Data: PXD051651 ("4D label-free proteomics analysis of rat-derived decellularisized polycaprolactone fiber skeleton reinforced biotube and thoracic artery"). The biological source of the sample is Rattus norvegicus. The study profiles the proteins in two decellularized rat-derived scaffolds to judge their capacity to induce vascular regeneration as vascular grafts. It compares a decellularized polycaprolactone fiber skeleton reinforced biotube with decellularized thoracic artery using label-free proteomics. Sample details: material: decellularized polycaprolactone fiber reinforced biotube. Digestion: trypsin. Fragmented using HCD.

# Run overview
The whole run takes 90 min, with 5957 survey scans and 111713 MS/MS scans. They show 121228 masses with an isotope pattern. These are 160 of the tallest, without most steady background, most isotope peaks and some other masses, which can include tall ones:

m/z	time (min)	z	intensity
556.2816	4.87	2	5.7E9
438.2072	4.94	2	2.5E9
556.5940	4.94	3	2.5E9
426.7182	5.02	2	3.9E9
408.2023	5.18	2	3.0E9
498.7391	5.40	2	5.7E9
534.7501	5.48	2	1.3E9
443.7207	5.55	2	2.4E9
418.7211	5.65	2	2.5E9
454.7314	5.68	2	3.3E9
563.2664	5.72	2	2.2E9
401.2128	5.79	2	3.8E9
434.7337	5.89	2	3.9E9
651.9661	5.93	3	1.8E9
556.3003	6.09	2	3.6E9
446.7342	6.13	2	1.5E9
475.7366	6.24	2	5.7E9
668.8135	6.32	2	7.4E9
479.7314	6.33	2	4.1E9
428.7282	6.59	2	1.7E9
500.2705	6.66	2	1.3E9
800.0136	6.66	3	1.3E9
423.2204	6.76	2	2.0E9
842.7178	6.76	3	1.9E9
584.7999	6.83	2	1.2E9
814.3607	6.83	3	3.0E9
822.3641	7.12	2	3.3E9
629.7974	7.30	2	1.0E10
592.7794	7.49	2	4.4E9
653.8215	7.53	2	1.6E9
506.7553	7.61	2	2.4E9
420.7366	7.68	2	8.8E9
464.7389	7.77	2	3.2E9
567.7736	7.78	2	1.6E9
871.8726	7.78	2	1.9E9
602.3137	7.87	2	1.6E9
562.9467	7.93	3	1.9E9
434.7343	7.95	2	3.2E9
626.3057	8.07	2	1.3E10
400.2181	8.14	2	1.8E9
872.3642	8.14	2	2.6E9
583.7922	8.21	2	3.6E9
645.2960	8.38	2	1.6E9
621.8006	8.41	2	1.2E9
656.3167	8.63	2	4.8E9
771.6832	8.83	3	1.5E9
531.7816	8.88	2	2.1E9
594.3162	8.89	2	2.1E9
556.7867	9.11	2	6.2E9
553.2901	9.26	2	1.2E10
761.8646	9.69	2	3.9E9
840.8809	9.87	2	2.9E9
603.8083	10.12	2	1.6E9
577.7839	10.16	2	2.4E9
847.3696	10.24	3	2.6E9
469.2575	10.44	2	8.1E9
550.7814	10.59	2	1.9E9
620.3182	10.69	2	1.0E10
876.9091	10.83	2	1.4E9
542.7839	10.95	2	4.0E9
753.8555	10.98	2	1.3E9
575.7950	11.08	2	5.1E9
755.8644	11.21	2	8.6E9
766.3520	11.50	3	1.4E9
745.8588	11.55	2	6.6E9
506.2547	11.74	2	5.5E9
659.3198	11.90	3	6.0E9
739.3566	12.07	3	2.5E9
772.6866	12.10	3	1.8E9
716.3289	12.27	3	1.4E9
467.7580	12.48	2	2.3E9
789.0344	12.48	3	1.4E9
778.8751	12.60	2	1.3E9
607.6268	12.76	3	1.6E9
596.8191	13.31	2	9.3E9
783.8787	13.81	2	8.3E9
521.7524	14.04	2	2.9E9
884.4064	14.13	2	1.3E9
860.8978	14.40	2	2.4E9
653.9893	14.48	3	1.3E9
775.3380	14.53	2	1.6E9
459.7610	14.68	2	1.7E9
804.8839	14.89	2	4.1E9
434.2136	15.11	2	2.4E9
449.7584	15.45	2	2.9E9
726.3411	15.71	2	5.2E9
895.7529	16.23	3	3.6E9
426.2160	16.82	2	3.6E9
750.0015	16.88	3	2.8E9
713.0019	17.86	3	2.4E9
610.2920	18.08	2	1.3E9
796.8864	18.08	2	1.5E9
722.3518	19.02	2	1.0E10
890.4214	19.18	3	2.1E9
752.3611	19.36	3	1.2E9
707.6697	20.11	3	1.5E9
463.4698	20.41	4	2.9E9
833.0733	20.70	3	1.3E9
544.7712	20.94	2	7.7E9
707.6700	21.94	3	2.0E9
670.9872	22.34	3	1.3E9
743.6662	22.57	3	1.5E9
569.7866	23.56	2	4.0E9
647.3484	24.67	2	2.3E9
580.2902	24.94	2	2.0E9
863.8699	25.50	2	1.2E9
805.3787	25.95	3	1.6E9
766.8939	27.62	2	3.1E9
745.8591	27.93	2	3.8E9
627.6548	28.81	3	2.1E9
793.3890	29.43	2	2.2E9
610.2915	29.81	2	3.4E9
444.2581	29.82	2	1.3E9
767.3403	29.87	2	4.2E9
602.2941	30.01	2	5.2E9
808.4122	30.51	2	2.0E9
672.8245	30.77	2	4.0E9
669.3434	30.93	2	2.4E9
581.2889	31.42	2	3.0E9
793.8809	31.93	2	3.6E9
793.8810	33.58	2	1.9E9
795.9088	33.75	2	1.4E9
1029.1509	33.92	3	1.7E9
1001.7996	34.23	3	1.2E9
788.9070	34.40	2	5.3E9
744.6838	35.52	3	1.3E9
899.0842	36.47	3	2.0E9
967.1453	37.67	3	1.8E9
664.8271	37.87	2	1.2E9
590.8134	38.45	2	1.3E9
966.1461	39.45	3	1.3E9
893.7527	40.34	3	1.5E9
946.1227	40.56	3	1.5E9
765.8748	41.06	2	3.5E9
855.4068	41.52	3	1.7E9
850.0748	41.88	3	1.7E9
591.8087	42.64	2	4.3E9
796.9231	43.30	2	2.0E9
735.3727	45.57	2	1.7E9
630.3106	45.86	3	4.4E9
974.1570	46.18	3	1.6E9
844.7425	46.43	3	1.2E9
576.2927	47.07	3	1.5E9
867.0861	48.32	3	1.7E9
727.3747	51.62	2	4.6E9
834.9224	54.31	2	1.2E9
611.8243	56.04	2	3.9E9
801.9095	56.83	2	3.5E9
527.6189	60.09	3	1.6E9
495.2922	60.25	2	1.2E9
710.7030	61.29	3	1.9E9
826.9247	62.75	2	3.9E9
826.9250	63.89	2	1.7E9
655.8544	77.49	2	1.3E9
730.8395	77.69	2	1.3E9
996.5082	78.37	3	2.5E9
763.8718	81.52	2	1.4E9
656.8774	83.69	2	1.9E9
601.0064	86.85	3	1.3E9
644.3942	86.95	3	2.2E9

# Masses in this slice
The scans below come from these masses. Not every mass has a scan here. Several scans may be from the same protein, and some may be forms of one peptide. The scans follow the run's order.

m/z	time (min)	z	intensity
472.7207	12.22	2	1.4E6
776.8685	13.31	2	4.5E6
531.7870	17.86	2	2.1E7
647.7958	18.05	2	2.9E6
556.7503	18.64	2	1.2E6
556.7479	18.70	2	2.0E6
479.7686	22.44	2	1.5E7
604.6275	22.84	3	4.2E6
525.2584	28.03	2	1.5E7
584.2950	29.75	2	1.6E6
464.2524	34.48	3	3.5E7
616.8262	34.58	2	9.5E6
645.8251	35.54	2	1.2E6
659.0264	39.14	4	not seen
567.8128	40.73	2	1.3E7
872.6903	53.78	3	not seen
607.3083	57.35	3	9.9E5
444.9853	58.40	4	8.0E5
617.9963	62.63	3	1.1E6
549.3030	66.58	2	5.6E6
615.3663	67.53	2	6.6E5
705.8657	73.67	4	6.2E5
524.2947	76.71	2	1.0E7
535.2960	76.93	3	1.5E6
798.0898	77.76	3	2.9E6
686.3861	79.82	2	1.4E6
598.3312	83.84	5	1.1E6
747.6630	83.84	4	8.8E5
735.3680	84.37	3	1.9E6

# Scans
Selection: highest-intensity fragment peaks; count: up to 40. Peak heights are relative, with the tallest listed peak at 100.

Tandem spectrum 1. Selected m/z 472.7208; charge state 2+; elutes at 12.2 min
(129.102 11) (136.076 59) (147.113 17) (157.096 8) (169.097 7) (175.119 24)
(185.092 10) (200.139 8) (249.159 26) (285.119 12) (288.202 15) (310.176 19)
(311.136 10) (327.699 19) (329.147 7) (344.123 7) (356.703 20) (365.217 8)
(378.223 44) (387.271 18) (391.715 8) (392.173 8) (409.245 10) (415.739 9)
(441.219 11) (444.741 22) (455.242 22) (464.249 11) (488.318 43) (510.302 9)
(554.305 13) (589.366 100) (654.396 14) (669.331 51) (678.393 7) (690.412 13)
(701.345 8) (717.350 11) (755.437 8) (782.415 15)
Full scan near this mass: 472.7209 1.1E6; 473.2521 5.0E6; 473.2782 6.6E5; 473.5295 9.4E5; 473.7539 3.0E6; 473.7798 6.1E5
Putative peptide: ENYEVYK
Probability: 0.95
Protein: DnaJ homolog subfamily C member 25 (Dnajc25, Q5BJW9)
Labelled peaks:
y(1)-18	129.102
imm(Y)	136.076
y(1)	147.113
y(2)	310.176
y(3)	409.245
y(5)	701.345

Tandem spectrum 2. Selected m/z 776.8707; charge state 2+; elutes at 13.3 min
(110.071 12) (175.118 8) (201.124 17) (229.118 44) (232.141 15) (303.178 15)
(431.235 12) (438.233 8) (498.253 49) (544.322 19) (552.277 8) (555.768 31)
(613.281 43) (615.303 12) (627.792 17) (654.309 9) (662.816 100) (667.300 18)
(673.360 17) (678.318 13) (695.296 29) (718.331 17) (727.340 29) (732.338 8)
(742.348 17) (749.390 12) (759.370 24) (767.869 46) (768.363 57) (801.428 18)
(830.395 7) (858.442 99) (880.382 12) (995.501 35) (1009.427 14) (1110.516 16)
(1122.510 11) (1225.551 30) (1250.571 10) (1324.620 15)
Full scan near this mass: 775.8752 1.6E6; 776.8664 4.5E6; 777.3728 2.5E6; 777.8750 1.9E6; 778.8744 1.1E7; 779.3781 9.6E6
Putative peptide: VEVDDHGQELQAGR
Probability: 0.99
Protein: C-type lectin domain family 10 member A (Clec10a, P49301)
Labelled peaks:
imm(H)	110.071
y(1)	175.118
a(2)	201.124
b(2)	229.118
y(2)	232.141
y(3)	303.178
y(4)	431.235
y(9)^2	498.253
y(5)	544.322
y(10)^2	555.768
y(11)^2	613.281
y(12)-17^2	654.309
y(12)^2	662.816
a(6)	667.300
y(6)	673.360
b(6)	695.296
y(13)-18^2	718.331
y(13)^2	727.340
parent-18^2	767.869
parent-17^2	768.363
y(7)	801.428
y(8)	858.442
b(8)	880.382
y(9)	995.501
b(9)	1009.427
y(10)	1110.516
b(10)	1122.510
y(11)	1225.551
b(11)	1250.571
y(12)	1324.620

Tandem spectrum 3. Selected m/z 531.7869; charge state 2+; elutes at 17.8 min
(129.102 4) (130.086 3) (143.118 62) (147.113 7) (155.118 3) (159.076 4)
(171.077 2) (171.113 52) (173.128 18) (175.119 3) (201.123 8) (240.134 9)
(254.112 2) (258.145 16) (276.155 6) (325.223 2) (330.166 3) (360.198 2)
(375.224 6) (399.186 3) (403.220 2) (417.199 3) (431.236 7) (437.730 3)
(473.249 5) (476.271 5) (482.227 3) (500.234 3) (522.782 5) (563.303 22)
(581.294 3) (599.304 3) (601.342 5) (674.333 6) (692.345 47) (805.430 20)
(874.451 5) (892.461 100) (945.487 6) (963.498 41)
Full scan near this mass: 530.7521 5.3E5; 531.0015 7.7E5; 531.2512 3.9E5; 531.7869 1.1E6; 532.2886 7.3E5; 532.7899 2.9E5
Putative peptide: VASLESTVEK
Probability: 0.99
Protein: C-type lectin domain family 10 member A (Clec10a, P49301)
Labelled peaks:
y(1)-18	129.102
y(1)-17	130.086
a(2)	143.118
y(1)	147.113
int(AS)	159.076
b(2)	171.113
int(SL-28)	173.128
int(SL)	201.123
b(3)-18	240.134
b(3)	258.145
y(2)	276.155
int(SLE)	330.166
y(3)	375.224
y(7)^2	403.220
int(SLES)	417.199
y(8)-18^2	437.730
y(9)-18^2	473.249
y(4)	476.271
parent-18^2	522.782
y(5)	563.303
y(6)-18	674.333
y(6)	692.345
y(7)	805.430
y(8)-18	874.451
y(8)	892.461
y(9)-18	945.487
y(9)	963.498

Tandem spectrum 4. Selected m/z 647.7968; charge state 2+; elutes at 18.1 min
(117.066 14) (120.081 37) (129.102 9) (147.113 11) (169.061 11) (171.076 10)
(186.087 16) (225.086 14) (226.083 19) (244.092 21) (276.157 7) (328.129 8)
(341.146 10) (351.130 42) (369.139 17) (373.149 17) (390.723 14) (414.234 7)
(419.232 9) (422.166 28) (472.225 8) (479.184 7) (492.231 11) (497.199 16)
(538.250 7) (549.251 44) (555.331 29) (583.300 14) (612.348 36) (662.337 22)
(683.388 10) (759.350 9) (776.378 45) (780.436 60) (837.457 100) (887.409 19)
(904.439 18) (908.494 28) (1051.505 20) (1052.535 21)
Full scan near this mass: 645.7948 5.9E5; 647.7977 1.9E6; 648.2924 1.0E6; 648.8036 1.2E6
Putative peptide: ENFQNLGSEEK
Probability: 0.99
Protein: C-type lectin domain family 10 member A (Clec10a, P49301)
Labelled peaks:
imm(F)	120.081
y(1)-18	129.102
y(1)	147.113
b(2)-18	226.083
b(2)	244.092
y(2)	276.157
b(3)-18	373.149
y(4)	492.231
y(5)	549.251
y(6)	662.337
y(7)-17	759.350
y(7)	776.378
y(8)-17	887.409
y(8)	904.439
y(9)	1051.505

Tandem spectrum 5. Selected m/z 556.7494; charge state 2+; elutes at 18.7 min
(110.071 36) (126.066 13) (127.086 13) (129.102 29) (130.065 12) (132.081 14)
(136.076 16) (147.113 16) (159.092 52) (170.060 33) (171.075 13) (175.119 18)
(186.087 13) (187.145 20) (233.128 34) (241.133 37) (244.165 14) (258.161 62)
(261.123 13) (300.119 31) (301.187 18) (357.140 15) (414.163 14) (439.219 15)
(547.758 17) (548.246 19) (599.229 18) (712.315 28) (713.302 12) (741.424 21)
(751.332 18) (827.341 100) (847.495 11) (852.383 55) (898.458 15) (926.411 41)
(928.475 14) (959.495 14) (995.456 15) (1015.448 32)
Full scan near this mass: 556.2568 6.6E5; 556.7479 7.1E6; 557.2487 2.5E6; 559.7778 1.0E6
Putative peptide: WVDGTDYEK
Probability: 0.99
Protein: C-type lectin domain family 10 member A (Clec10a, P49301)
Labelled peaks:
y(1)-18	129.102
imm(Y)	136.076
y(1)	147.113
imm(W)	159.092
a(2)	258.161
y(3)	439.219
y(6)	712.315
y(7)	827.341
y(8)	926.411

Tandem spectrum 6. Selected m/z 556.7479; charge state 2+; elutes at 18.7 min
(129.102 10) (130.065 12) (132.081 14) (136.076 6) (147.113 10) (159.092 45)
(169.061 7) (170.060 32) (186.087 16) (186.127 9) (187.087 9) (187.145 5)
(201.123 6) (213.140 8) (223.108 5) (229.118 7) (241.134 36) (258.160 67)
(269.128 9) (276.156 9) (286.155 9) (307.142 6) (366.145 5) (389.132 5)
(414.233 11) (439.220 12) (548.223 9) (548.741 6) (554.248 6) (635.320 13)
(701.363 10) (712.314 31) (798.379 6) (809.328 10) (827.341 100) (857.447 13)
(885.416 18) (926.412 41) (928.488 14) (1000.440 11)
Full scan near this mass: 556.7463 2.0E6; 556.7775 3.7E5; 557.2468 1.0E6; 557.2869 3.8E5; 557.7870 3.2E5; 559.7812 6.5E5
Same precursor as scan 5 and at about the same time. Shared peaks include scan 5's y(1), y(3), y(6), y(7) and y(8).
Putative peptide: WVDGTDYEK
Probability: 0.99
Protein: C-type lectin domain family 10 member A (Clec10a, P49301)
Labelled peaks:
y(1)-18	129.102
imm(Y)	136.076
y(1)	147.113
imm(W)	159.092
a(2)	258.160
y(2)	276.156
b(2)	286.155
int(DGTD)	389.132
y(3)	439.220
y(4)	554.248
y(6)	712.314
y(7)-18	809.328
y(7)	827.341
y(8)	926.412

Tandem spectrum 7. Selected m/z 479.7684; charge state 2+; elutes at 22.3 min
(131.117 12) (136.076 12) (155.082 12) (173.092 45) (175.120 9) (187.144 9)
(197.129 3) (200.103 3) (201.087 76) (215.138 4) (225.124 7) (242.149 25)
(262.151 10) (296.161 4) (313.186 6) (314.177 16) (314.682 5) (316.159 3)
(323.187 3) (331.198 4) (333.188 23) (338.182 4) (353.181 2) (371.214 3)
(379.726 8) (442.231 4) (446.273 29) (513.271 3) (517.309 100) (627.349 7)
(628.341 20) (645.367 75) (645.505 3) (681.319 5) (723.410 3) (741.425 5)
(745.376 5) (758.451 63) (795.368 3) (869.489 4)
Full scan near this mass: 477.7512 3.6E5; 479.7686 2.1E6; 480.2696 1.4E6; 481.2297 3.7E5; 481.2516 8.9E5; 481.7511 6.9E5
Putative peptide: AELQALASR
Probability: 0.99
Protein: C-type lectin domain family 10 member A (Clec10a, P49301)
Labelled peaks:
a(2)	173.092
y(1)	175.120
int(QA)	200.103
b(2)	201.087
int(LQ)	242.149
y(2)	262.151
b(3)-18	296.161
int(LQA)	313.186
y(3)-17	316.159
y(6)^2	323.187
y(3)	333.188
y(7)-17^2	371.214
y(7)^2	379.726
b(4)	442.231
y(4)	446.273
b(5)	513.271
y(5)	517.309
y(6)-17	628.341
y(6)	645.367
y(7)-17	741.425
y(7)	758.451
y(8)-18	869.489

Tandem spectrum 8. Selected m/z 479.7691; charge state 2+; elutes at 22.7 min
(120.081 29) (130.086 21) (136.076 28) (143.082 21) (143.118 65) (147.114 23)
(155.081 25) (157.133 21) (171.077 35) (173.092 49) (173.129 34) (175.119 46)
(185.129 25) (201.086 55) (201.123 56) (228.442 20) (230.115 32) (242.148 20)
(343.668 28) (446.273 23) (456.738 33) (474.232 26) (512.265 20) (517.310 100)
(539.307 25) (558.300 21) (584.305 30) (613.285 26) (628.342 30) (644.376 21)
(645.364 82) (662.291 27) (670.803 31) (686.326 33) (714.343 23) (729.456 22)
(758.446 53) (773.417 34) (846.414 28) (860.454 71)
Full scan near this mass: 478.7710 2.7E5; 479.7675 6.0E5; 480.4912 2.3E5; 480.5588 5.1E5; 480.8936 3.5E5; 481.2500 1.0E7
The same precursor as scan 7 and at about the same time. The peaks in common include scan 7's b(2), y(1), y(4), y(5), y(6) and y(7).
Putative peptide: AELQALASR
Probability: 0.99
Protein: C-type lectin domain family 10 member A (Clec10a, P49301)
Labelled peaks:
a(2)	173.092
y(1)	175.119
b(2)	201.086
y(4)	446.273
y(5)	517.310
y(6)-17	628.342
y(6)	645.364
y(7)	758.446

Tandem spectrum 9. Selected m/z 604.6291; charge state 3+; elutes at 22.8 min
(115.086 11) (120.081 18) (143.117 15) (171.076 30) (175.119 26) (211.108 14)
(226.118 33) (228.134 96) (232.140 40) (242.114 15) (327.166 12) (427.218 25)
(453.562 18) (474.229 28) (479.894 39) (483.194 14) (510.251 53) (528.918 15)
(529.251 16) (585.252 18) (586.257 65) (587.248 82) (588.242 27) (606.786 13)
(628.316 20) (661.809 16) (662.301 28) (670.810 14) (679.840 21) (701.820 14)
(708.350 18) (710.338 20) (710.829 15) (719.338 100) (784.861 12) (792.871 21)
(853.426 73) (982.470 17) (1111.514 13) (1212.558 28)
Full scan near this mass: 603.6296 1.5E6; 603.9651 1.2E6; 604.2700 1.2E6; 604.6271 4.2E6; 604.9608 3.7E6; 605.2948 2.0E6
Putative peptide: INFPQTEEPQSTHQR
Probability: 0.99
Protein: Membrane-spanning 4-domains, subfamily A, member 6B (Ms4a6c, D3ZZ58)
Labelled peaks:
imm(F)	120.081
y(1)	175.119
b(2)-17	211.108
int(PQ)	226.118
b(2)	228.134
int(PQT)	327.166
y(7)^2	427.218
y(12)^3	479.894
y(13)^3	528.918
y(13)^3 isotope	529.251
int(PQTEE)	585.252
y(10)^2	606.786
y(5)	628.316
y(11)-18^2	661.809
y(11)-17^2	662.301
y(11)^2	670.810
y(12)-18^2	710.338
y(12)-17^2	710.829
y(12)^2	719.338
y(13)^2	792.871
y(7)	853.426
y(8)	982.470
y(9)	1111.514
y(10)	1212.558

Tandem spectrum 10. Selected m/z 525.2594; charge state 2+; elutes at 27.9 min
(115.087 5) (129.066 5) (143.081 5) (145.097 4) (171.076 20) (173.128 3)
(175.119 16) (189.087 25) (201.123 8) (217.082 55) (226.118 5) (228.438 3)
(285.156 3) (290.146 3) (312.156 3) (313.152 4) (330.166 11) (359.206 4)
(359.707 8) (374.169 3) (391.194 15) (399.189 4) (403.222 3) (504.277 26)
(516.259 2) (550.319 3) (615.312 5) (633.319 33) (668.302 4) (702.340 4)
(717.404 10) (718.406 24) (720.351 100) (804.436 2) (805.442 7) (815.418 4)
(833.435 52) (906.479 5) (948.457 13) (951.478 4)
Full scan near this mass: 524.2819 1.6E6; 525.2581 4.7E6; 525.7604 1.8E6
Putative peptide: TDLSEITDR
Probability: 0.99
Protein: C-type lectin domain family 10 member A (Clec10a, P49301)
Labelled peaks:
int(LS-28)	173.128
y(1)	175.119
a(2)	189.087
int(LS)	201.123
b(2)	217.082
y(2)	290.146
b(3)-18	312.156
b(3)	330.166
y(3)-17	374.169
y(3)	391.194
b(4)-18	399.189
y(4)	504.277
y(5)-18	615.312
y(5)	633.319
y(6)-18	702.340
y(6)	720.351
y(7)-18	815.418
y(7)	833.435
y(8)	948.457

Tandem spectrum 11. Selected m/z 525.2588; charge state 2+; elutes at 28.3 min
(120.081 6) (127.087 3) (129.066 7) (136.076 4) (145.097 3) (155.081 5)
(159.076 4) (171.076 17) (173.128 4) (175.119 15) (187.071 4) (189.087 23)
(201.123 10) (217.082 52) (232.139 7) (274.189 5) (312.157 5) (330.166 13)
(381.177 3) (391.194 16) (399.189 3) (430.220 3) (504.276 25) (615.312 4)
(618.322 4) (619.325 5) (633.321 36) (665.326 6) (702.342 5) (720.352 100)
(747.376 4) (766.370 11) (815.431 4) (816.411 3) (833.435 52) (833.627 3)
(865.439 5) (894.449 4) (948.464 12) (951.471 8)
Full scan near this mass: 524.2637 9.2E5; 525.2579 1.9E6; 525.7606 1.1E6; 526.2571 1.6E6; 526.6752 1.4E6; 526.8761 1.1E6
The same precursor as scan 10 and at about the same time. Recurring here: scan 10's b(3), y(1), y(3), y(4), y(5), y(6), y(7) and y(8).
Putative peptide: TDLSEITDR
Probability: 0.99
Protein: C-type lectin domain family 10 member A (Clec10a, P49301)
Labelled peaks:
int(LS-28)	173.128
y(1)	175.119
a(2)	189.087
int(LS)	201.123
b(2)	217.082
b(3)-18	312.157
b(3)	330.166
y(3)	391.194
b(4)-18	399.189
y(4)	504.276
y(5)-18	615.312
y(5)	633.321
y(6)-18	702.342
y(6)	720.352
y(7)-18	815.431
y(7)-17	816.411
y(7)	833.435
y(8)	948.464

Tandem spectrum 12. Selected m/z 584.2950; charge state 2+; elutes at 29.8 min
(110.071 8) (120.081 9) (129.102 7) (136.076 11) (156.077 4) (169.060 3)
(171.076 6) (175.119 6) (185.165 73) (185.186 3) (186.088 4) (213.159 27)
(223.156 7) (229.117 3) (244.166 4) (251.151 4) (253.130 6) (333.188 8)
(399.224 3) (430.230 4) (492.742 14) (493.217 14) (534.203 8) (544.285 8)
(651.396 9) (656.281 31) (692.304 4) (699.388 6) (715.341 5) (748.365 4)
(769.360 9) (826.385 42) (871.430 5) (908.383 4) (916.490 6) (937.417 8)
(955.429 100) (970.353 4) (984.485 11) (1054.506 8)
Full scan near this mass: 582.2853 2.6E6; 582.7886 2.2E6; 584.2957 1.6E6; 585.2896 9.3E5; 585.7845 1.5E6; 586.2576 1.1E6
Putative peptide: LVEGLYC(cam)GTR
Probability: 0.99
Protein: DnaJ homolog subfamily C member 25 (Dnajc25, Q5BJW9)
Labelled peaks:
imm(Y)	136.076
y(1)	175.119
a(2)	185.165
b(2)	213.159
int(VE)	229.117
y(3)	333.188
b(4)	399.224
y(4)	493.217
y(5)	656.281
y(6)	769.360
y(7)	826.385
y(8)-18	937.417
y(8)	955.429
y(9)	1054.506

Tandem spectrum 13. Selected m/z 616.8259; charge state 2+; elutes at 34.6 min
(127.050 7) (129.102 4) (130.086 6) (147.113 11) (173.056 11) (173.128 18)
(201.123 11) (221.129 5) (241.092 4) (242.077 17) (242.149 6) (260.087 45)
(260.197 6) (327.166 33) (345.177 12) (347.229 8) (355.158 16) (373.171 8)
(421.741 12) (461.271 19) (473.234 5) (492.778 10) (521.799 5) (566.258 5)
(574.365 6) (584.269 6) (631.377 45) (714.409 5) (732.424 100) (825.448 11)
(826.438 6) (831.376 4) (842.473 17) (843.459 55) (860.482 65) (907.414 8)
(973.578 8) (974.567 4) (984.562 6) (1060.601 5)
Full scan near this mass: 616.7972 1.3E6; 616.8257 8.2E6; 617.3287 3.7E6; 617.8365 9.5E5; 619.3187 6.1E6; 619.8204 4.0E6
Putative peptide: GDSLQTGINSLK
Probability: 0.99
Protein: C-type lectin domain family 10 member A (Clec10a, P49301)
Labelled peaks:
y(1)-18	129.102
y(1)-17	130.086
y(1)	147.113
b(2)	173.056
int(SL-28)	173.128
int(SL)	201.123
b(3)-18	242.077
int(LQ)	242.149
b(3)	260.087
y(2)	260.197
a(4)	345.177
y(3)	347.229
b(4)-18	355.158
b(4)	373.171
y(8)-18^2	421.741
y(4)	461.271
y(10)-18^2	521.799
b(6)-18	584.269
y(6)	631.377
y(7)-18	714.409
y(7)	732.424
y(8)-18	842.473
y(8)-17	843.459
y(8)	860.482
y(10)	1060.601

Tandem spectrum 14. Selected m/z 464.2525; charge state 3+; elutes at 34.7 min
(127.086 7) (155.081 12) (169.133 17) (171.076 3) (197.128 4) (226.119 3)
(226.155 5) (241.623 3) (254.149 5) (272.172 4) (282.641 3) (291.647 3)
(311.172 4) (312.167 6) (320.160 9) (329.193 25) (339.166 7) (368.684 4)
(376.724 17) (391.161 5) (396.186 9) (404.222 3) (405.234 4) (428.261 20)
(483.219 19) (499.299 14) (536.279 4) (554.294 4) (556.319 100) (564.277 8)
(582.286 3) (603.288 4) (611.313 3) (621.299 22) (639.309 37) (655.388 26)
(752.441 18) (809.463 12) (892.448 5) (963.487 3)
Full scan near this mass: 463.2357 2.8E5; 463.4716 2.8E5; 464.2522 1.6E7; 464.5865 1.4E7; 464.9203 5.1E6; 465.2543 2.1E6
Putative peptide: GLEGQPGPSGLPGPK
Probability: 0.40
Other contenders: another sequence or form - 0.60
Protein: Collagen type XXIV alpha 1 chain (Col24a1, A0ABK0LLD1), if the peptide is right
Labelled peaks:
y(8)^2	376.724
y(9)^2	405.234
y(7)	655.388
y(8)	752.441
y(9)	809.463

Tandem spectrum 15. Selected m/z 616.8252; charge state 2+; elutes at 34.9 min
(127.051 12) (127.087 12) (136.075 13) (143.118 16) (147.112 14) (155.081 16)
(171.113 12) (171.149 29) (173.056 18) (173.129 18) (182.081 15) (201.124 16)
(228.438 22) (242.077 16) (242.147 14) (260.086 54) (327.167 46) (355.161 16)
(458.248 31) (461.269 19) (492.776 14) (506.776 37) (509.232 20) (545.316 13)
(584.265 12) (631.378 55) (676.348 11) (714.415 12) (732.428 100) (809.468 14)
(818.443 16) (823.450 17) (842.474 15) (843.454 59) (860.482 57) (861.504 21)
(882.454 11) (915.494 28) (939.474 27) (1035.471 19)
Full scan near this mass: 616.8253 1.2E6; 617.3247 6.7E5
The same precursor as scan 13 and at about the same time. The peaks in common include that scan's b(2), b(3), y(1), y(4), y(6), y(7) and y(8).
Putative peptide: GDSLQTGINSLK
Probability: 0.99
Protein: C-type lectin domain family 10 member A (Clec10a, P49301)
Labelled peaks:
int(GI-28)	143.118
y(1)	147.112
int(GI)	171.113
b(2)	173.056
int(SL-28)	173.129
int(SL)	201.124
b(3)-18	242.077
int(LQ)	242.147
b(3)	260.086
b(4)-18	355.161
y(4)	461.269
b(6)-18	584.265
y(6)	631.378
y(7)-18	714.415
y(7)	732.428
y(8)-18	842.474
y(8)-17	843.454
y(8)	860.482

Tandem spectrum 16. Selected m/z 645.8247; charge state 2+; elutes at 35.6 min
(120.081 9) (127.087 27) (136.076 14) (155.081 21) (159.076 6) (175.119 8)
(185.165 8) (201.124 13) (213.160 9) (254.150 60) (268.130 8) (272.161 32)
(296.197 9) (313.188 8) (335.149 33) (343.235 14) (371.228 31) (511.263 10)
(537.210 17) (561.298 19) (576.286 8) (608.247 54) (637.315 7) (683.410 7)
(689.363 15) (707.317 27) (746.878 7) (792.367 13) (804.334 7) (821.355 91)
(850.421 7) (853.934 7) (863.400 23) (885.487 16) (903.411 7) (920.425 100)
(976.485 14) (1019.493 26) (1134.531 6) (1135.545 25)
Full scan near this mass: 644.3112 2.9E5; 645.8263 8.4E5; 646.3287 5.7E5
Putative peptide: ASLVVNVASDC(cam)R
Probability: 0.99
Protein: Glutathione peroxidase (Gpx8, D3ZPW7)
Labelled peaks:
b(2)	159.076
y(1)	175.119
int(LV-28)	185.165
int(SL)	201.124
int(LV)	213.160
b(3)-18	254.150
b(3)	272.161
int(VVN)	313.188
y(2)	335.149
a(4)	343.235
b(4)	371.228
y(4)	537.210
y(5)	608.247
parent-17^2	637.315
b(7)	683.410
y(6)	707.317
y(7)-17	804.334
y(7)	821.355
y(8)	920.425
y(9)	1019.493

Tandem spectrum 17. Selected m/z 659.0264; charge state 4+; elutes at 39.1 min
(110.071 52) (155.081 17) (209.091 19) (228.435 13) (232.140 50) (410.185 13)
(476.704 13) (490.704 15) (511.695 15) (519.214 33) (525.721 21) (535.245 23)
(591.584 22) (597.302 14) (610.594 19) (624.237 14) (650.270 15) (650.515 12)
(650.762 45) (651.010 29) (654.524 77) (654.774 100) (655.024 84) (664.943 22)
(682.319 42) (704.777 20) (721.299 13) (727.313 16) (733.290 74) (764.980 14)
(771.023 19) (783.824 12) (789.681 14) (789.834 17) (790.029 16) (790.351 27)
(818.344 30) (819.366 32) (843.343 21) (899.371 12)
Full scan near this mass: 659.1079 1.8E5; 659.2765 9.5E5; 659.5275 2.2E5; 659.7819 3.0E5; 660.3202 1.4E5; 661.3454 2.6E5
Putative peptide: QPDNWYGHGLGGGEDC(cam)AHFTSDGR
Probability: 0.99
Protein: C-type lectin domain family 10 member A (Clec10a, P49301)
Labelled peaks:
imm(H)	110.071
b(2)-17	209.091
y(2)	232.140
y(7)^2	410.185
b(8)-18^2	490.704
b(9)-18^2	519.214
y(9)^2	525.721
y(5)	535.245
y(17)^3	591.584
y(18)^3	610.594
b(5)-17	624.237
parent-18^4	654.524
parent-17^4	654.774
parent-17^4 isotope	655.024
y(19)^3	664.943
y(6)	682.319
y(13)^2	704.777
y(14)^2	733.290
y(21)^3	764.980
b(15)-17^2	783.824
y(15)^2	789.834
y(16)^2	818.344
y(7)	819.366
b(7)-18	843.343

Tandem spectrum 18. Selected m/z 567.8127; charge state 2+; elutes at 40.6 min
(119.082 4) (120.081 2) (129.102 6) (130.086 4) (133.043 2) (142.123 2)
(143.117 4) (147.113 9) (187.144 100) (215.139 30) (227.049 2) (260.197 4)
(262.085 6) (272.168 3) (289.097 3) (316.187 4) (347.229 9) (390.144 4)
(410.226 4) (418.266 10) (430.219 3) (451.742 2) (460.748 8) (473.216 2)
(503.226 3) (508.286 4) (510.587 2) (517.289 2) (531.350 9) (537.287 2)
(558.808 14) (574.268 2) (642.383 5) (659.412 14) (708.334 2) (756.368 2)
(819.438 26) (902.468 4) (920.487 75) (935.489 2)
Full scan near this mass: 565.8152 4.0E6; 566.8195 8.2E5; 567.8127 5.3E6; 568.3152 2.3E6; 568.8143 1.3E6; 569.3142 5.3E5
Putative peptide: TLTC(cam)QLASLK
Probability: 0.99
Protein: C-type lectin domain family 10 member A (Clec10a, P49301)
Labelled peaks:
y(1)-18	129.102
y(1)-17	130.086
imm(C(cam))	133.043
y(1)	147.113
a(2)	187.144
b(2)	215.139
y(2)	260.197
int(TC(cam))	262.085
int(C(cam)Q)	289.097
b(3)	316.187
y(3)	347.229
int(TC(cam)Q)	390.144
y(7)^2	410.226
y(4)	418.266
y(8)-18^2	451.742
y(8)^2	460.748
int(C(cam)QLA)	473.216
int(LTC(cam)Q)	503.226
y(9)-18^2	508.286
y(9)^2	517.289
y(5)	531.350
parent-18^2	558.808
y(6)-17	642.383
y(6)	659.412
y(7)	819.438
y(8)	920.487

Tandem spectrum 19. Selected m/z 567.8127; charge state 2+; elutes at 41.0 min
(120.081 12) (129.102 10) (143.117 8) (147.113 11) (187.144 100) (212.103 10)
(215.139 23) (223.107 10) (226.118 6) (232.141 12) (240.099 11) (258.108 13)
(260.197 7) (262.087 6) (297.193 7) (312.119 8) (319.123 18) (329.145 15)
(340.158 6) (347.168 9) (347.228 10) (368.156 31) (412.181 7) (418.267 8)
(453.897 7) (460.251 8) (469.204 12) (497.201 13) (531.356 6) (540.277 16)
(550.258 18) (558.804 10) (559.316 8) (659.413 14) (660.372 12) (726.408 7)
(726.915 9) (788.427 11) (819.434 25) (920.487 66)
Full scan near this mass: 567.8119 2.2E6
Same precursor as scan 18 and at about the same time. The peaks in common include scan 18's y(1), y(2), y(3), y(4), y(5), y(6), y(7) and y(8).
Putative peptide: TLTC(cam)QLASLK
Probability: 0.99
Protein: C-type lectin domain family 10 member A (Clec10a, P49301)
Labelled peaks:
y(1)-18	129.102
y(1)	147.113
a(2)	187.144
b(2)	215.139
y(2)	260.197
int(TC(cam))	262.087
y(3)	347.228
y(4)	418.267
y(5)	531.356
parent-18^2	558.804
y(6)	659.413
y(7)	819.434
y(8)	920.487

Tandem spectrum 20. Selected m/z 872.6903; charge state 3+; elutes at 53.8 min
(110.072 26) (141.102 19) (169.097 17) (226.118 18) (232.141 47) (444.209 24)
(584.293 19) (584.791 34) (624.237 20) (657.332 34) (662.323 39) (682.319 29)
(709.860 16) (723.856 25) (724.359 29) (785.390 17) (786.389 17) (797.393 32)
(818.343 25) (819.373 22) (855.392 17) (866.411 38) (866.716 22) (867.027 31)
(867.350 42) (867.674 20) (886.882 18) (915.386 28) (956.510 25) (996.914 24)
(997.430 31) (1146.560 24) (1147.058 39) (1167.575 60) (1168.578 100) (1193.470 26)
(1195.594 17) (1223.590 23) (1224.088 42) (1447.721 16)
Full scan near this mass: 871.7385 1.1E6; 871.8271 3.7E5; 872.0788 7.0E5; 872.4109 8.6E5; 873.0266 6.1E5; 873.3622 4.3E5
Relative to scan 17, this peptide measures about 17.03 Da lighter. Shared peaks include that scan's y(2), y(6), y(7) and y(16)^2.
Putative peptide: (pyro)-QPDNWYGHGLGGGEDC(cam)AHFTSDGR
Probability: 0.90
Protein: C-type lectin domain family 10 member A (Clec10a, P49301)
Labelled peaks:
imm(H)	110.072
y(2)	232.141
b(5)	624.237
y(6)	682.319
y(16)^2	818.343
y(7)	819.373
parent-17^3	867.027
y(17)^2	886.882
y(18)^2	915.386
y(19)^2	996.914

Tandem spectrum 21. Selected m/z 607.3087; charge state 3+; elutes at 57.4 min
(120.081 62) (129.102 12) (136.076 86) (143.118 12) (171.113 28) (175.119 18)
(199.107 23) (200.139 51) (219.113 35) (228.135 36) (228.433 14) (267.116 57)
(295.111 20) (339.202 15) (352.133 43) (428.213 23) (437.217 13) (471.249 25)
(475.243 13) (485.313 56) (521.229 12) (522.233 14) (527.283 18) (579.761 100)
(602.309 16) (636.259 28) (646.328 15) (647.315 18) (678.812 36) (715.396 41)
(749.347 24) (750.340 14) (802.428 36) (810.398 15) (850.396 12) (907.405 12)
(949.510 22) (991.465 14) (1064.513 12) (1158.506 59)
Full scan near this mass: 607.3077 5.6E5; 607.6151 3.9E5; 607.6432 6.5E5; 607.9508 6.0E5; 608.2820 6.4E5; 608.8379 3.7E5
Putative peptide: NLEAVQTDFSTEPLQK
Probability: 0.99
Protein: Guanine nucleotide-exchange factor SEC12 (Preb, Q9WTV0)
Labelled peaks:
imm(F)	120.081
y(1)-18	129.102
a(2)	200.139
b(2)	228.135
int(PLQ)	339.202
b(4)	428.213
y(4)	485.313
b(5)	527.283
y(11)^2	647.315
y(6)	715.396
y(7)	802.428
y(8)	949.510
y(9)	1064.513

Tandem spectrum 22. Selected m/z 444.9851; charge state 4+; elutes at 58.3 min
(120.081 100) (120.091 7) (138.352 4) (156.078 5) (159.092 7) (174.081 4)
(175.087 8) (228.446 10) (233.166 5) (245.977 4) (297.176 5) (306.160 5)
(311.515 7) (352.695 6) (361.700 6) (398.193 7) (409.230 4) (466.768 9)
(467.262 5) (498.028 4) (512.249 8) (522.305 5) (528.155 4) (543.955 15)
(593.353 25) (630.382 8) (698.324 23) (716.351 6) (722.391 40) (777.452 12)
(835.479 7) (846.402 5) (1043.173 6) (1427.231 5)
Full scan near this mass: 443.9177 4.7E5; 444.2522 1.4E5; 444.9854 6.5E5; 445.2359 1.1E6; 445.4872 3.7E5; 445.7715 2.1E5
Putative peptide: FWRPEEPLEAIRPH
Probability: 0.99
Protein: Glutathione peroxidase (Gpx8, D3ZPW7)
Labelled peaks:
imm(F)	120.081
y(1)	156.078
imm(W)	159.092
y(5)^2	297.176
a(2)	306.160
y(8)^3	311.515
y(6)-18^2	352.695
y(6)^2	361.700
y(3)	409.230
y(8)^2	466.768
int(RPEE)	512.249
y(13)^3	543.955
y(5)	593.353
b(5)	716.351
y(6)	722.391
y(7)	835.479

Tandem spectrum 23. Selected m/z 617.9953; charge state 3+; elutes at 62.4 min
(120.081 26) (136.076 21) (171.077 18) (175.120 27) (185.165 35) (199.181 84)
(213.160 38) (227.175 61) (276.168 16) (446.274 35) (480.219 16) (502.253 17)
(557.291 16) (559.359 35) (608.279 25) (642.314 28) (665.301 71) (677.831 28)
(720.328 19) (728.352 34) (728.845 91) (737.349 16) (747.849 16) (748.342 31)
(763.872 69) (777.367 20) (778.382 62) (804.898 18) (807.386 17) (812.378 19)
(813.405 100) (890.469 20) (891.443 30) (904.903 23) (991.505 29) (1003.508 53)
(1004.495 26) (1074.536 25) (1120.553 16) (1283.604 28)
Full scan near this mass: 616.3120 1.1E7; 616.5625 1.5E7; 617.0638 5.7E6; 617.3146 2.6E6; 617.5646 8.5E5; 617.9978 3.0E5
Putative peptide: LLVATAYETLKDEETR
Probability: 0.99
Protein: DnaJ homolog subfamily C member 25 (Dnajc25, Q5BJW9)
Labelled peaks:
imm(Y)	136.076
y(1)	175.120
int(LV-28)	185.165
a(2)	199.181
int(LV)	213.160
b(2)	227.175
y(2)	276.168
y(10)^2	642.314
y(11)^2	677.831
y(12)^2	728.352
y(13)^2	763.872
y(6)	777.367
y(14)-17^2	804.898
y(14)^2	813.405
y(7)	890.469
y(8)	991.505
y(9)	1120.553
y(10)	1283.604

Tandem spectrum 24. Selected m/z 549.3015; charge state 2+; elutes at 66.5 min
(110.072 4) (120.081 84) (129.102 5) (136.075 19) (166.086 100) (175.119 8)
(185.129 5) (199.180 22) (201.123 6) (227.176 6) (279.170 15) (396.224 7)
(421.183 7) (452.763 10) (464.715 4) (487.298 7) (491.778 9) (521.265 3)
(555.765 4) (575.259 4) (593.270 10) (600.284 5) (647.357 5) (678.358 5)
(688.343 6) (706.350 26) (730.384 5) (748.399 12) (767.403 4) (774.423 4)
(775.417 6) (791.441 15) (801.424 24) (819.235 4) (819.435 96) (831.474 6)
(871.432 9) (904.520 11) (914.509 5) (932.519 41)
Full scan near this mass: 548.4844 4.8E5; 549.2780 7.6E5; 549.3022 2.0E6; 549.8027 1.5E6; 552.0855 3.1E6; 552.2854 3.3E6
Putative peptide: LLGPHETALF
Probability: 0.99
Protein: Guanine nucleotide-exchange factor SEC12 (Preb, Q9WTV0)
Labelled peaks:
imm(H)	110.072
imm(F)	120.081
y(1)	166.086
int(AL)	185.129
a(2)	199.180
b(2)	227.176
y(2)	279.170
int(GPHE)	421.183
b(6)	647.357
b(7)-18	730.384
b(7)	748.399
a(8)	791.441
b(8)-18	801.424
b(8)	819.435
y(8)	871.432
a(9)	904.520
b(9)-18	914.509
b(9)	932.519

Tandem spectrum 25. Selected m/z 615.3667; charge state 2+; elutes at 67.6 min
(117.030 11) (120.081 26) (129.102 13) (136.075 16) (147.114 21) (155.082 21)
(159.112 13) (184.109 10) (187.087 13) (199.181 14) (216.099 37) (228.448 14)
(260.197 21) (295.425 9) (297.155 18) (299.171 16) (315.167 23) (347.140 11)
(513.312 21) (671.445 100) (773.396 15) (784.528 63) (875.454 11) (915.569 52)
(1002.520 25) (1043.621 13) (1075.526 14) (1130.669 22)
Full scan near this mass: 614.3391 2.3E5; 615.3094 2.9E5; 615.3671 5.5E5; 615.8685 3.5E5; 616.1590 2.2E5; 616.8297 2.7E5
Putative peptide: VSQMIGQIILK
Probability: 0.99
Protein: Glutathione peroxidase (Gpx8, D3ZPW7)
Labelled peaks:
y(1)-18	129.102
y(1)	147.114
a(2)	159.112
int(SQ)	216.099
y(2)	260.197
b(3)-18	297.155
int(IGQ)	299.171
b(3)	315.167
int(SQM)	347.140
y(6)	671.445
y(7)	784.528
y(8)	915.569
y(9)	1043.621
y(10)	1130.669

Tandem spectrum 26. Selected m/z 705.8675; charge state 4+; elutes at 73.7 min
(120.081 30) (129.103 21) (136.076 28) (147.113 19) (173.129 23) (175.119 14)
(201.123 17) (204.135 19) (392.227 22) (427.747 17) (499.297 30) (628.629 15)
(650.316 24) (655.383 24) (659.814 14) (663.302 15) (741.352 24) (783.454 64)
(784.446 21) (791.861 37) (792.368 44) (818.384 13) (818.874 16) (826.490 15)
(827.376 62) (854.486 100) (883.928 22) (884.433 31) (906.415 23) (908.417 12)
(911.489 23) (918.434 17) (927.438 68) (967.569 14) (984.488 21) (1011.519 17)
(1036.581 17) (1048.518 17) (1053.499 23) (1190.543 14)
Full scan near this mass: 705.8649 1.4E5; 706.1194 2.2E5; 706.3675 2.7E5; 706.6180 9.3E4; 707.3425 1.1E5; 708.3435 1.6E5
Putative peptide: RLGALSGAGALSLATYGAHGAQFPDAYGK
Probability: 0.99
Protein: Transmembrane protein 256 (RGD1563438_predicted, A6HFU5)
Labelled peaks:
imm(F)	120.081
y(1)-18	129.103
imm(Y)	136.076
y(1)	147.113
int(LS-28)	173.129
int(LS)	201.123
y(2)	204.135
b(9)^2	392.227
b(10)^2	427.747
y(6)	650.316
b(7)	655.383
y(13)^2	659.814
y(14)^2	741.352
b(9)	783.454
y(15)^2	791.861
y(15)^2 isotope	792.368
y(16)-18^2	818.384
y(16)-17^2	818.874
a(10)	826.490
y(16)^2	827.376
b(10)	854.486
y(17)^2	883.928
y(17)^2 isotope	884.433
y(8)-17	908.417
y(18)-18^2	918.434
y(18)^2	927.438
b(11)	967.569
b(12)-18	1036.581
y(10)	1053.499
y(11)	1190.543

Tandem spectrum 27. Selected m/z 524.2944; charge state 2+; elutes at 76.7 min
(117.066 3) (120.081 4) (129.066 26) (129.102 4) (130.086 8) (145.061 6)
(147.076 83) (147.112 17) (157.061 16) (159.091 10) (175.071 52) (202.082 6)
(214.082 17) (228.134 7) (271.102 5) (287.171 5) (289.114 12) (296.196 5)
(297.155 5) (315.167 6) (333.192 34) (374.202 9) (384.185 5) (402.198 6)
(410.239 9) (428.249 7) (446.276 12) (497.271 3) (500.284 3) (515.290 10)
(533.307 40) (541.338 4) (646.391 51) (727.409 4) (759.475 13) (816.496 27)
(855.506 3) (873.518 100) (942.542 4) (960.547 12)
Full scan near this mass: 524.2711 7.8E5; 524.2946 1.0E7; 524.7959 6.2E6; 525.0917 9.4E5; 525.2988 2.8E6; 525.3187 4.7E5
Putative peptide: SSGGLLSLWK
Probability: 0.99
Protein: Pleckstrin homology domain containing O2 (Plekho2, D3Z9K4)
Labelled peaks:
int(SG-28)	117.066
y(1)-18	129.102
y(1)-17	130.086
int(SG)	145.061
a(2)	147.076
y(1)	147.112
b(2)-18	157.061
imm(W)	159.091
b(2)	175.071
int(SGG)	202.082
b(3)-18	214.082
int(GGL)	228.134
b(4)-18	271.102
b(4)	289.114
int(SGGL)	315.167
y(2)	333.192
a(5)	374.202
b(5)-18	384.185
b(5)	402.198
y(3)	446.276
b(6)-18	497.271
int(LSLW)	500.284
y(4)	533.307
y(5)	646.391
y(6)	759.475
y(7)	816.496
y(8)-18	855.506
y(8)	873.518
y(9)-18	942.542
y(9)	960.547

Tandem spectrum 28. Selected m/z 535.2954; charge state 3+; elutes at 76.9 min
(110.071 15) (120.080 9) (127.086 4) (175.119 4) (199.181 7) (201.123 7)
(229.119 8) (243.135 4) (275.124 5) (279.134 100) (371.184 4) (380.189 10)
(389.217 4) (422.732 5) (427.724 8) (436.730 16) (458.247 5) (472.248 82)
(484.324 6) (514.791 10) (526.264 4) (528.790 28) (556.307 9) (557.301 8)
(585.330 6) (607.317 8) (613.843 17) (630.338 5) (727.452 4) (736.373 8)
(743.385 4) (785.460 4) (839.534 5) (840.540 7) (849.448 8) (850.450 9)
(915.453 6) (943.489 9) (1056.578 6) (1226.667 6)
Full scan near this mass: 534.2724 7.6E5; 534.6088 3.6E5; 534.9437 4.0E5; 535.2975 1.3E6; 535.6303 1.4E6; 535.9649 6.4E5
Putative peptide: HHFLHSLALLGVPY
Probability: 0.99
Protein: Transmembrane protein 256 (RGD1563438_predicted, A6HFU5)
Labelled peaks:
imm(H)	110.071
imm(F)	120.080
int(SL)	201.123
b(2)	275.124
y(2)	279.134
b(6)-18^2	371.184
b(6)^2	380.189
b(7)-18^2	427.724
b(7)^2	436.730
b(8)^2	472.248
b(9)^2	528.790
b(10)^2	585.330
b(11)^2	613.843
b(8)	943.489
b(9)	1056.578
b(11)	1226.667

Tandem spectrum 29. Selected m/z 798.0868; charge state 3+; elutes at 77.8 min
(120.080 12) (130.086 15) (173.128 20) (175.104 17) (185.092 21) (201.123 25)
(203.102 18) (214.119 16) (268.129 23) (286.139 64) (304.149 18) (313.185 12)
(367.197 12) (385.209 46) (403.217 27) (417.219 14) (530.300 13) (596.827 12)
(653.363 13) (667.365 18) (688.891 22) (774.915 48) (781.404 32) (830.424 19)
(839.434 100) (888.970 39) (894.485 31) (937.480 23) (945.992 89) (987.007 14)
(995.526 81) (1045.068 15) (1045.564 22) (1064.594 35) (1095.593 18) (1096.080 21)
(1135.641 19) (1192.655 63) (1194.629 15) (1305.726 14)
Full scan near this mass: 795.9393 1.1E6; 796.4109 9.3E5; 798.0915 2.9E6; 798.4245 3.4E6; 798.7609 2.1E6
Putative peptide: TTTVVNVEGDALGAGILNHLNQR
Probability: 0.99
Protein: Amino acid transporter (Slc1a4, A6JQ21)
Labelled peaks:
int(TV-28)	173.128
a(2)	175.104
b(2)-18	185.092
int(TV)	201.123
b(2)	203.102
int(VN)	214.119
b(3)-18	286.139
b(3)	304.149
int(VVN)	313.185
b(4)-18	385.209
b(4)	403.217
y(3)	417.219
y(4)	530.300
y(11)^2	596.827
y(5)	667.365
y(13)^2	688.891
y(15)^2	774.915
y(6)	781.404
y(16)-18^2	830.424
y(16)^2	839.434
y(17)^2	888.970
y(7)	894.485
y(18)-17^2	937.480
y(18)^2	945.992
y(19)-17^2	987.007
y(19)^2	995.526
y(20)^2	1045.068
y(20)^2 isotope	1045.564
y(9)	1064.594
y(21)^2	1095.593
y(10)	1135.641
y(11)	1192.655
y(12)	1305.726

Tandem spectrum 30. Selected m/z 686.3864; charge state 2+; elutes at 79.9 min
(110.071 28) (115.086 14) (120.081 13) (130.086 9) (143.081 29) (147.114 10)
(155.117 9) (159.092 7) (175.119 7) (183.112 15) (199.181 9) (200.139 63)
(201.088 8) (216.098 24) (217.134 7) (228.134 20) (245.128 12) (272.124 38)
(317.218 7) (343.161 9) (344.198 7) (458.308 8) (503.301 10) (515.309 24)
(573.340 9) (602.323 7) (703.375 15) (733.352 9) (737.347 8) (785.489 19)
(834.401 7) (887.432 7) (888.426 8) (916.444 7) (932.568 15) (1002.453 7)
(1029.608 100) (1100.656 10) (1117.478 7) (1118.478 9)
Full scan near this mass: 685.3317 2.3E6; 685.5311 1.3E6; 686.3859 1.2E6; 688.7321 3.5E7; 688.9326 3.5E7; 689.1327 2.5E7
Putative peptide: AAEAPFVIDAVIR
Probability: 0.99
Protein: Transmembrane protein 231 (Tmem231, Q5FVM1)
Labelled peaks:
a(2)	115.086
imm(F)	120.081
b(2)	143.081
y(1)	175.119
int(AE)	201.088
int(PF-28)	217.134
int(PF)	245.128
b(3)	272.124
b(4)	343.161
int(PFV)	344.198
y(4)	458.308
y(9)^2	515.309
y(5)	573.340
y(7)	785.489
y(9)	1029.608
y(10)	1100.656

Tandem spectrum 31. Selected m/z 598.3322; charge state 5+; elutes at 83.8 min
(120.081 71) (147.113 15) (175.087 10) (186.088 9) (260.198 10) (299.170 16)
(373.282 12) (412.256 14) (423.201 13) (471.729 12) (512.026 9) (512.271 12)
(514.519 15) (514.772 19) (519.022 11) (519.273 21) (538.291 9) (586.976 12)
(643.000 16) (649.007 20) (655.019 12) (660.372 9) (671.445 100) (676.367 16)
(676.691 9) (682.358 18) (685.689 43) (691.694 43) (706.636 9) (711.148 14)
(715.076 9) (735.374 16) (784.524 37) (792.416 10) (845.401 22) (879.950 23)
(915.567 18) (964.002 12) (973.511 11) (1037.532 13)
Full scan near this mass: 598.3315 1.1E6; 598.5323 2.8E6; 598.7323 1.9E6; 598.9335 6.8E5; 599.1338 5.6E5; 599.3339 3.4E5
Against scan 25, the neutral mass is about 1757.91 Da heavier. The peaks in common include that scan's y(1), y(2), y(6), y(7) and y(8).
Putative peptide: FWRPEEPLEAIRPHVSQMIGQIILK
Probability: 0.90
Protein: Glutathione peroxidase (Gpx8, D3ZPW7)
Labelled peaks:
imm(F)	120.081
y(1)	147.113
int(GQ)	186.088
y(2)	260.198
int(IGQ)	299.170
y(3)	373.282
int(IGQI)	412.256
b(6)^2	423.201
b(7)^2	471.729
b(14)^3	586.976
b(16)^3	649.007
y(6)	671.445
b(17)^3	691.694
y(19)^3	715.076
b(18)^3	735.374
y(7)	784.524
b(6)	845.401
b(14)^2	879.950
y(8)	915.567
b(16)-18^2	964.002
b(8)-18	1037.532

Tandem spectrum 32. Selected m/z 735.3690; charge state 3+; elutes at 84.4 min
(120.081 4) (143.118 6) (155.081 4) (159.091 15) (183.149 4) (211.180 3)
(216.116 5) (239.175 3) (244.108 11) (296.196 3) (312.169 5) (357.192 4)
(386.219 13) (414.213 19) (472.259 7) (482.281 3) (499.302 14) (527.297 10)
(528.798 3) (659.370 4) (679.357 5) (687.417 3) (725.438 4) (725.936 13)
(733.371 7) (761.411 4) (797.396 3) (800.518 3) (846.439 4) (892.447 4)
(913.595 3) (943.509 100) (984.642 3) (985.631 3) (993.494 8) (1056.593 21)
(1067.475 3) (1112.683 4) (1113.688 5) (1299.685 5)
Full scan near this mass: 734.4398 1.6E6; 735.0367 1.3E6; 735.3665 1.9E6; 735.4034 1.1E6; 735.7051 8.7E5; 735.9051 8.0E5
Putative peptide: LSLVC(cam)DSAPGPITMDLTGDLK with an M+1 precursor
Probability: 0.60
Other contenders: another sequence or form - 0.40
Protein: Rho GDP dissociation inhibitor beta (Arhgdib, A0A8I5ZXI2), if the peptide is right
Labelled peaks:
b(3)-18	296.196
y(13)^2	679.357
y(7)	761.411
y(8)	892.447
y(9)	993.494

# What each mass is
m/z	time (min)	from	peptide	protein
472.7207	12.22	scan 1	ENYEVYK	Dnajc25
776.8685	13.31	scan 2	VEVDDHGQELQAGR	Clec10a
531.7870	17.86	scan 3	VASLESTVEK	Clec10a
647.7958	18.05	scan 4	ENFQNLGSEEK	Clec10a
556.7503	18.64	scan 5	WVDGTDYEK	Clec10a
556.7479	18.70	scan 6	WVDGTDYEK	Clec10a
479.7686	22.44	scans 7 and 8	AELQALASR	Clec10a
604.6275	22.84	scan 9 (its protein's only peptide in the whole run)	INFPQTEEPQSTHQR	Ms4a6c (rests on one peptide)
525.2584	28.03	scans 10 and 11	TDLSEITDR	Clec10a
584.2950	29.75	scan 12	LVEGLYC(cam)GTR	Dnajc25
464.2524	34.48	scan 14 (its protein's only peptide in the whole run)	GLEGQPGPSGLPGPK (only a guess)	Col24a1, if the peptide is right (rests on one peptide)
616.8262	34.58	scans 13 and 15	GDSLQTGINSLK	Clec10a
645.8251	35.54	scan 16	ASLVVNVASDC(cam)R	Gpx8
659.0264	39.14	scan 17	QPDNWYGHGLGGGEDC(cam)AHFTSDGR	Clec10a
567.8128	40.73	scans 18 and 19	TLTC(cam)QLASLK	Clec10a
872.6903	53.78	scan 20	(pyro)-QPDNWYGHGLGGGEDC(cam)AHFTSDGR	Clec10a
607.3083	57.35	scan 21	NLEAVQTDFSTEPLQK	Preb
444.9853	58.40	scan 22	FWRPEEPLEAIRPH	Gpx8
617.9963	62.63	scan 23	LLVATAYETLKDEETR	Dnajc25
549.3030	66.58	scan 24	LLGPHETALF	Preb
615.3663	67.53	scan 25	VSQMIGQIILK	Gpx8
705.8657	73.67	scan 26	RLGALSGAGALSLATYGAHGAQFPDAYGK	Transmembrane protein 256 (A6HFU5)
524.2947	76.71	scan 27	SSGGLLSLWK	Plekho2
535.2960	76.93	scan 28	HHFLHSLALLGVPY	Transmembrane protein 256 (A6HFU5)
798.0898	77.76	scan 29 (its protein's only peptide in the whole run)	TTTVVNVEGDALGAGILNHLNQR	Slc1a4 (rests on one peptide)
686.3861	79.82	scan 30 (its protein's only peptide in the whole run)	AAEAPFVIDAVIR	Tmem231 (rests on one peptide)
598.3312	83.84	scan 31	FWRPEEPLEAIRPHVSQMIGQIILK	Gpx8
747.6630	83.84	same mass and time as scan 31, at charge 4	FWRPEEPLEAIRPHVSQMIGQIILK	Gpx8
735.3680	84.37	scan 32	LSLVC(cam)DSAPGPITMDLTGDLK with an M+1 precursor (uncertain)	Arhgdib, if the peptide is right

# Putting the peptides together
- Scans 1, 12 and 23: 3 peptides of DnaJ homolog subfamily C member 25 (Dnajc25, Q5BJW9). These scans cover residues 38-47, 99-114 and 314-320 of its 357 residues.
- Scans 2, 3, 4, 5, 6, 7, 8, 10, 11, 13, 15, 17, 18, 19 and 20: 9 peptides of C-type lectin domain family 10 member A (Clec10a, P49301). These scans cover residues 6-16, 83-117, 123-132, 139-147, 157-166, 244-252 and 261-284 of its 306 residues.
- Scans 16, 22, 25 and 31: 4 peptides of Glutathione peroxidase (Gpx8, D3ZPW7). These scans cover residues 69-80 and 180-204 of its 209 residues.
- Scans 21 and 24: 2 peptides of Guanine nucleotide-exchange factor SEC12 (Preb, Q9WTV0). These scans cover residues 143-158 and 361-370 of its 417 residues.
- Scans 26 and 28: 2 peptides of Transmembrane protein 256 (RGD1563438_predicted, A6HFU5). These scans cover residues 10-38 and 47-60 of its 87 residues.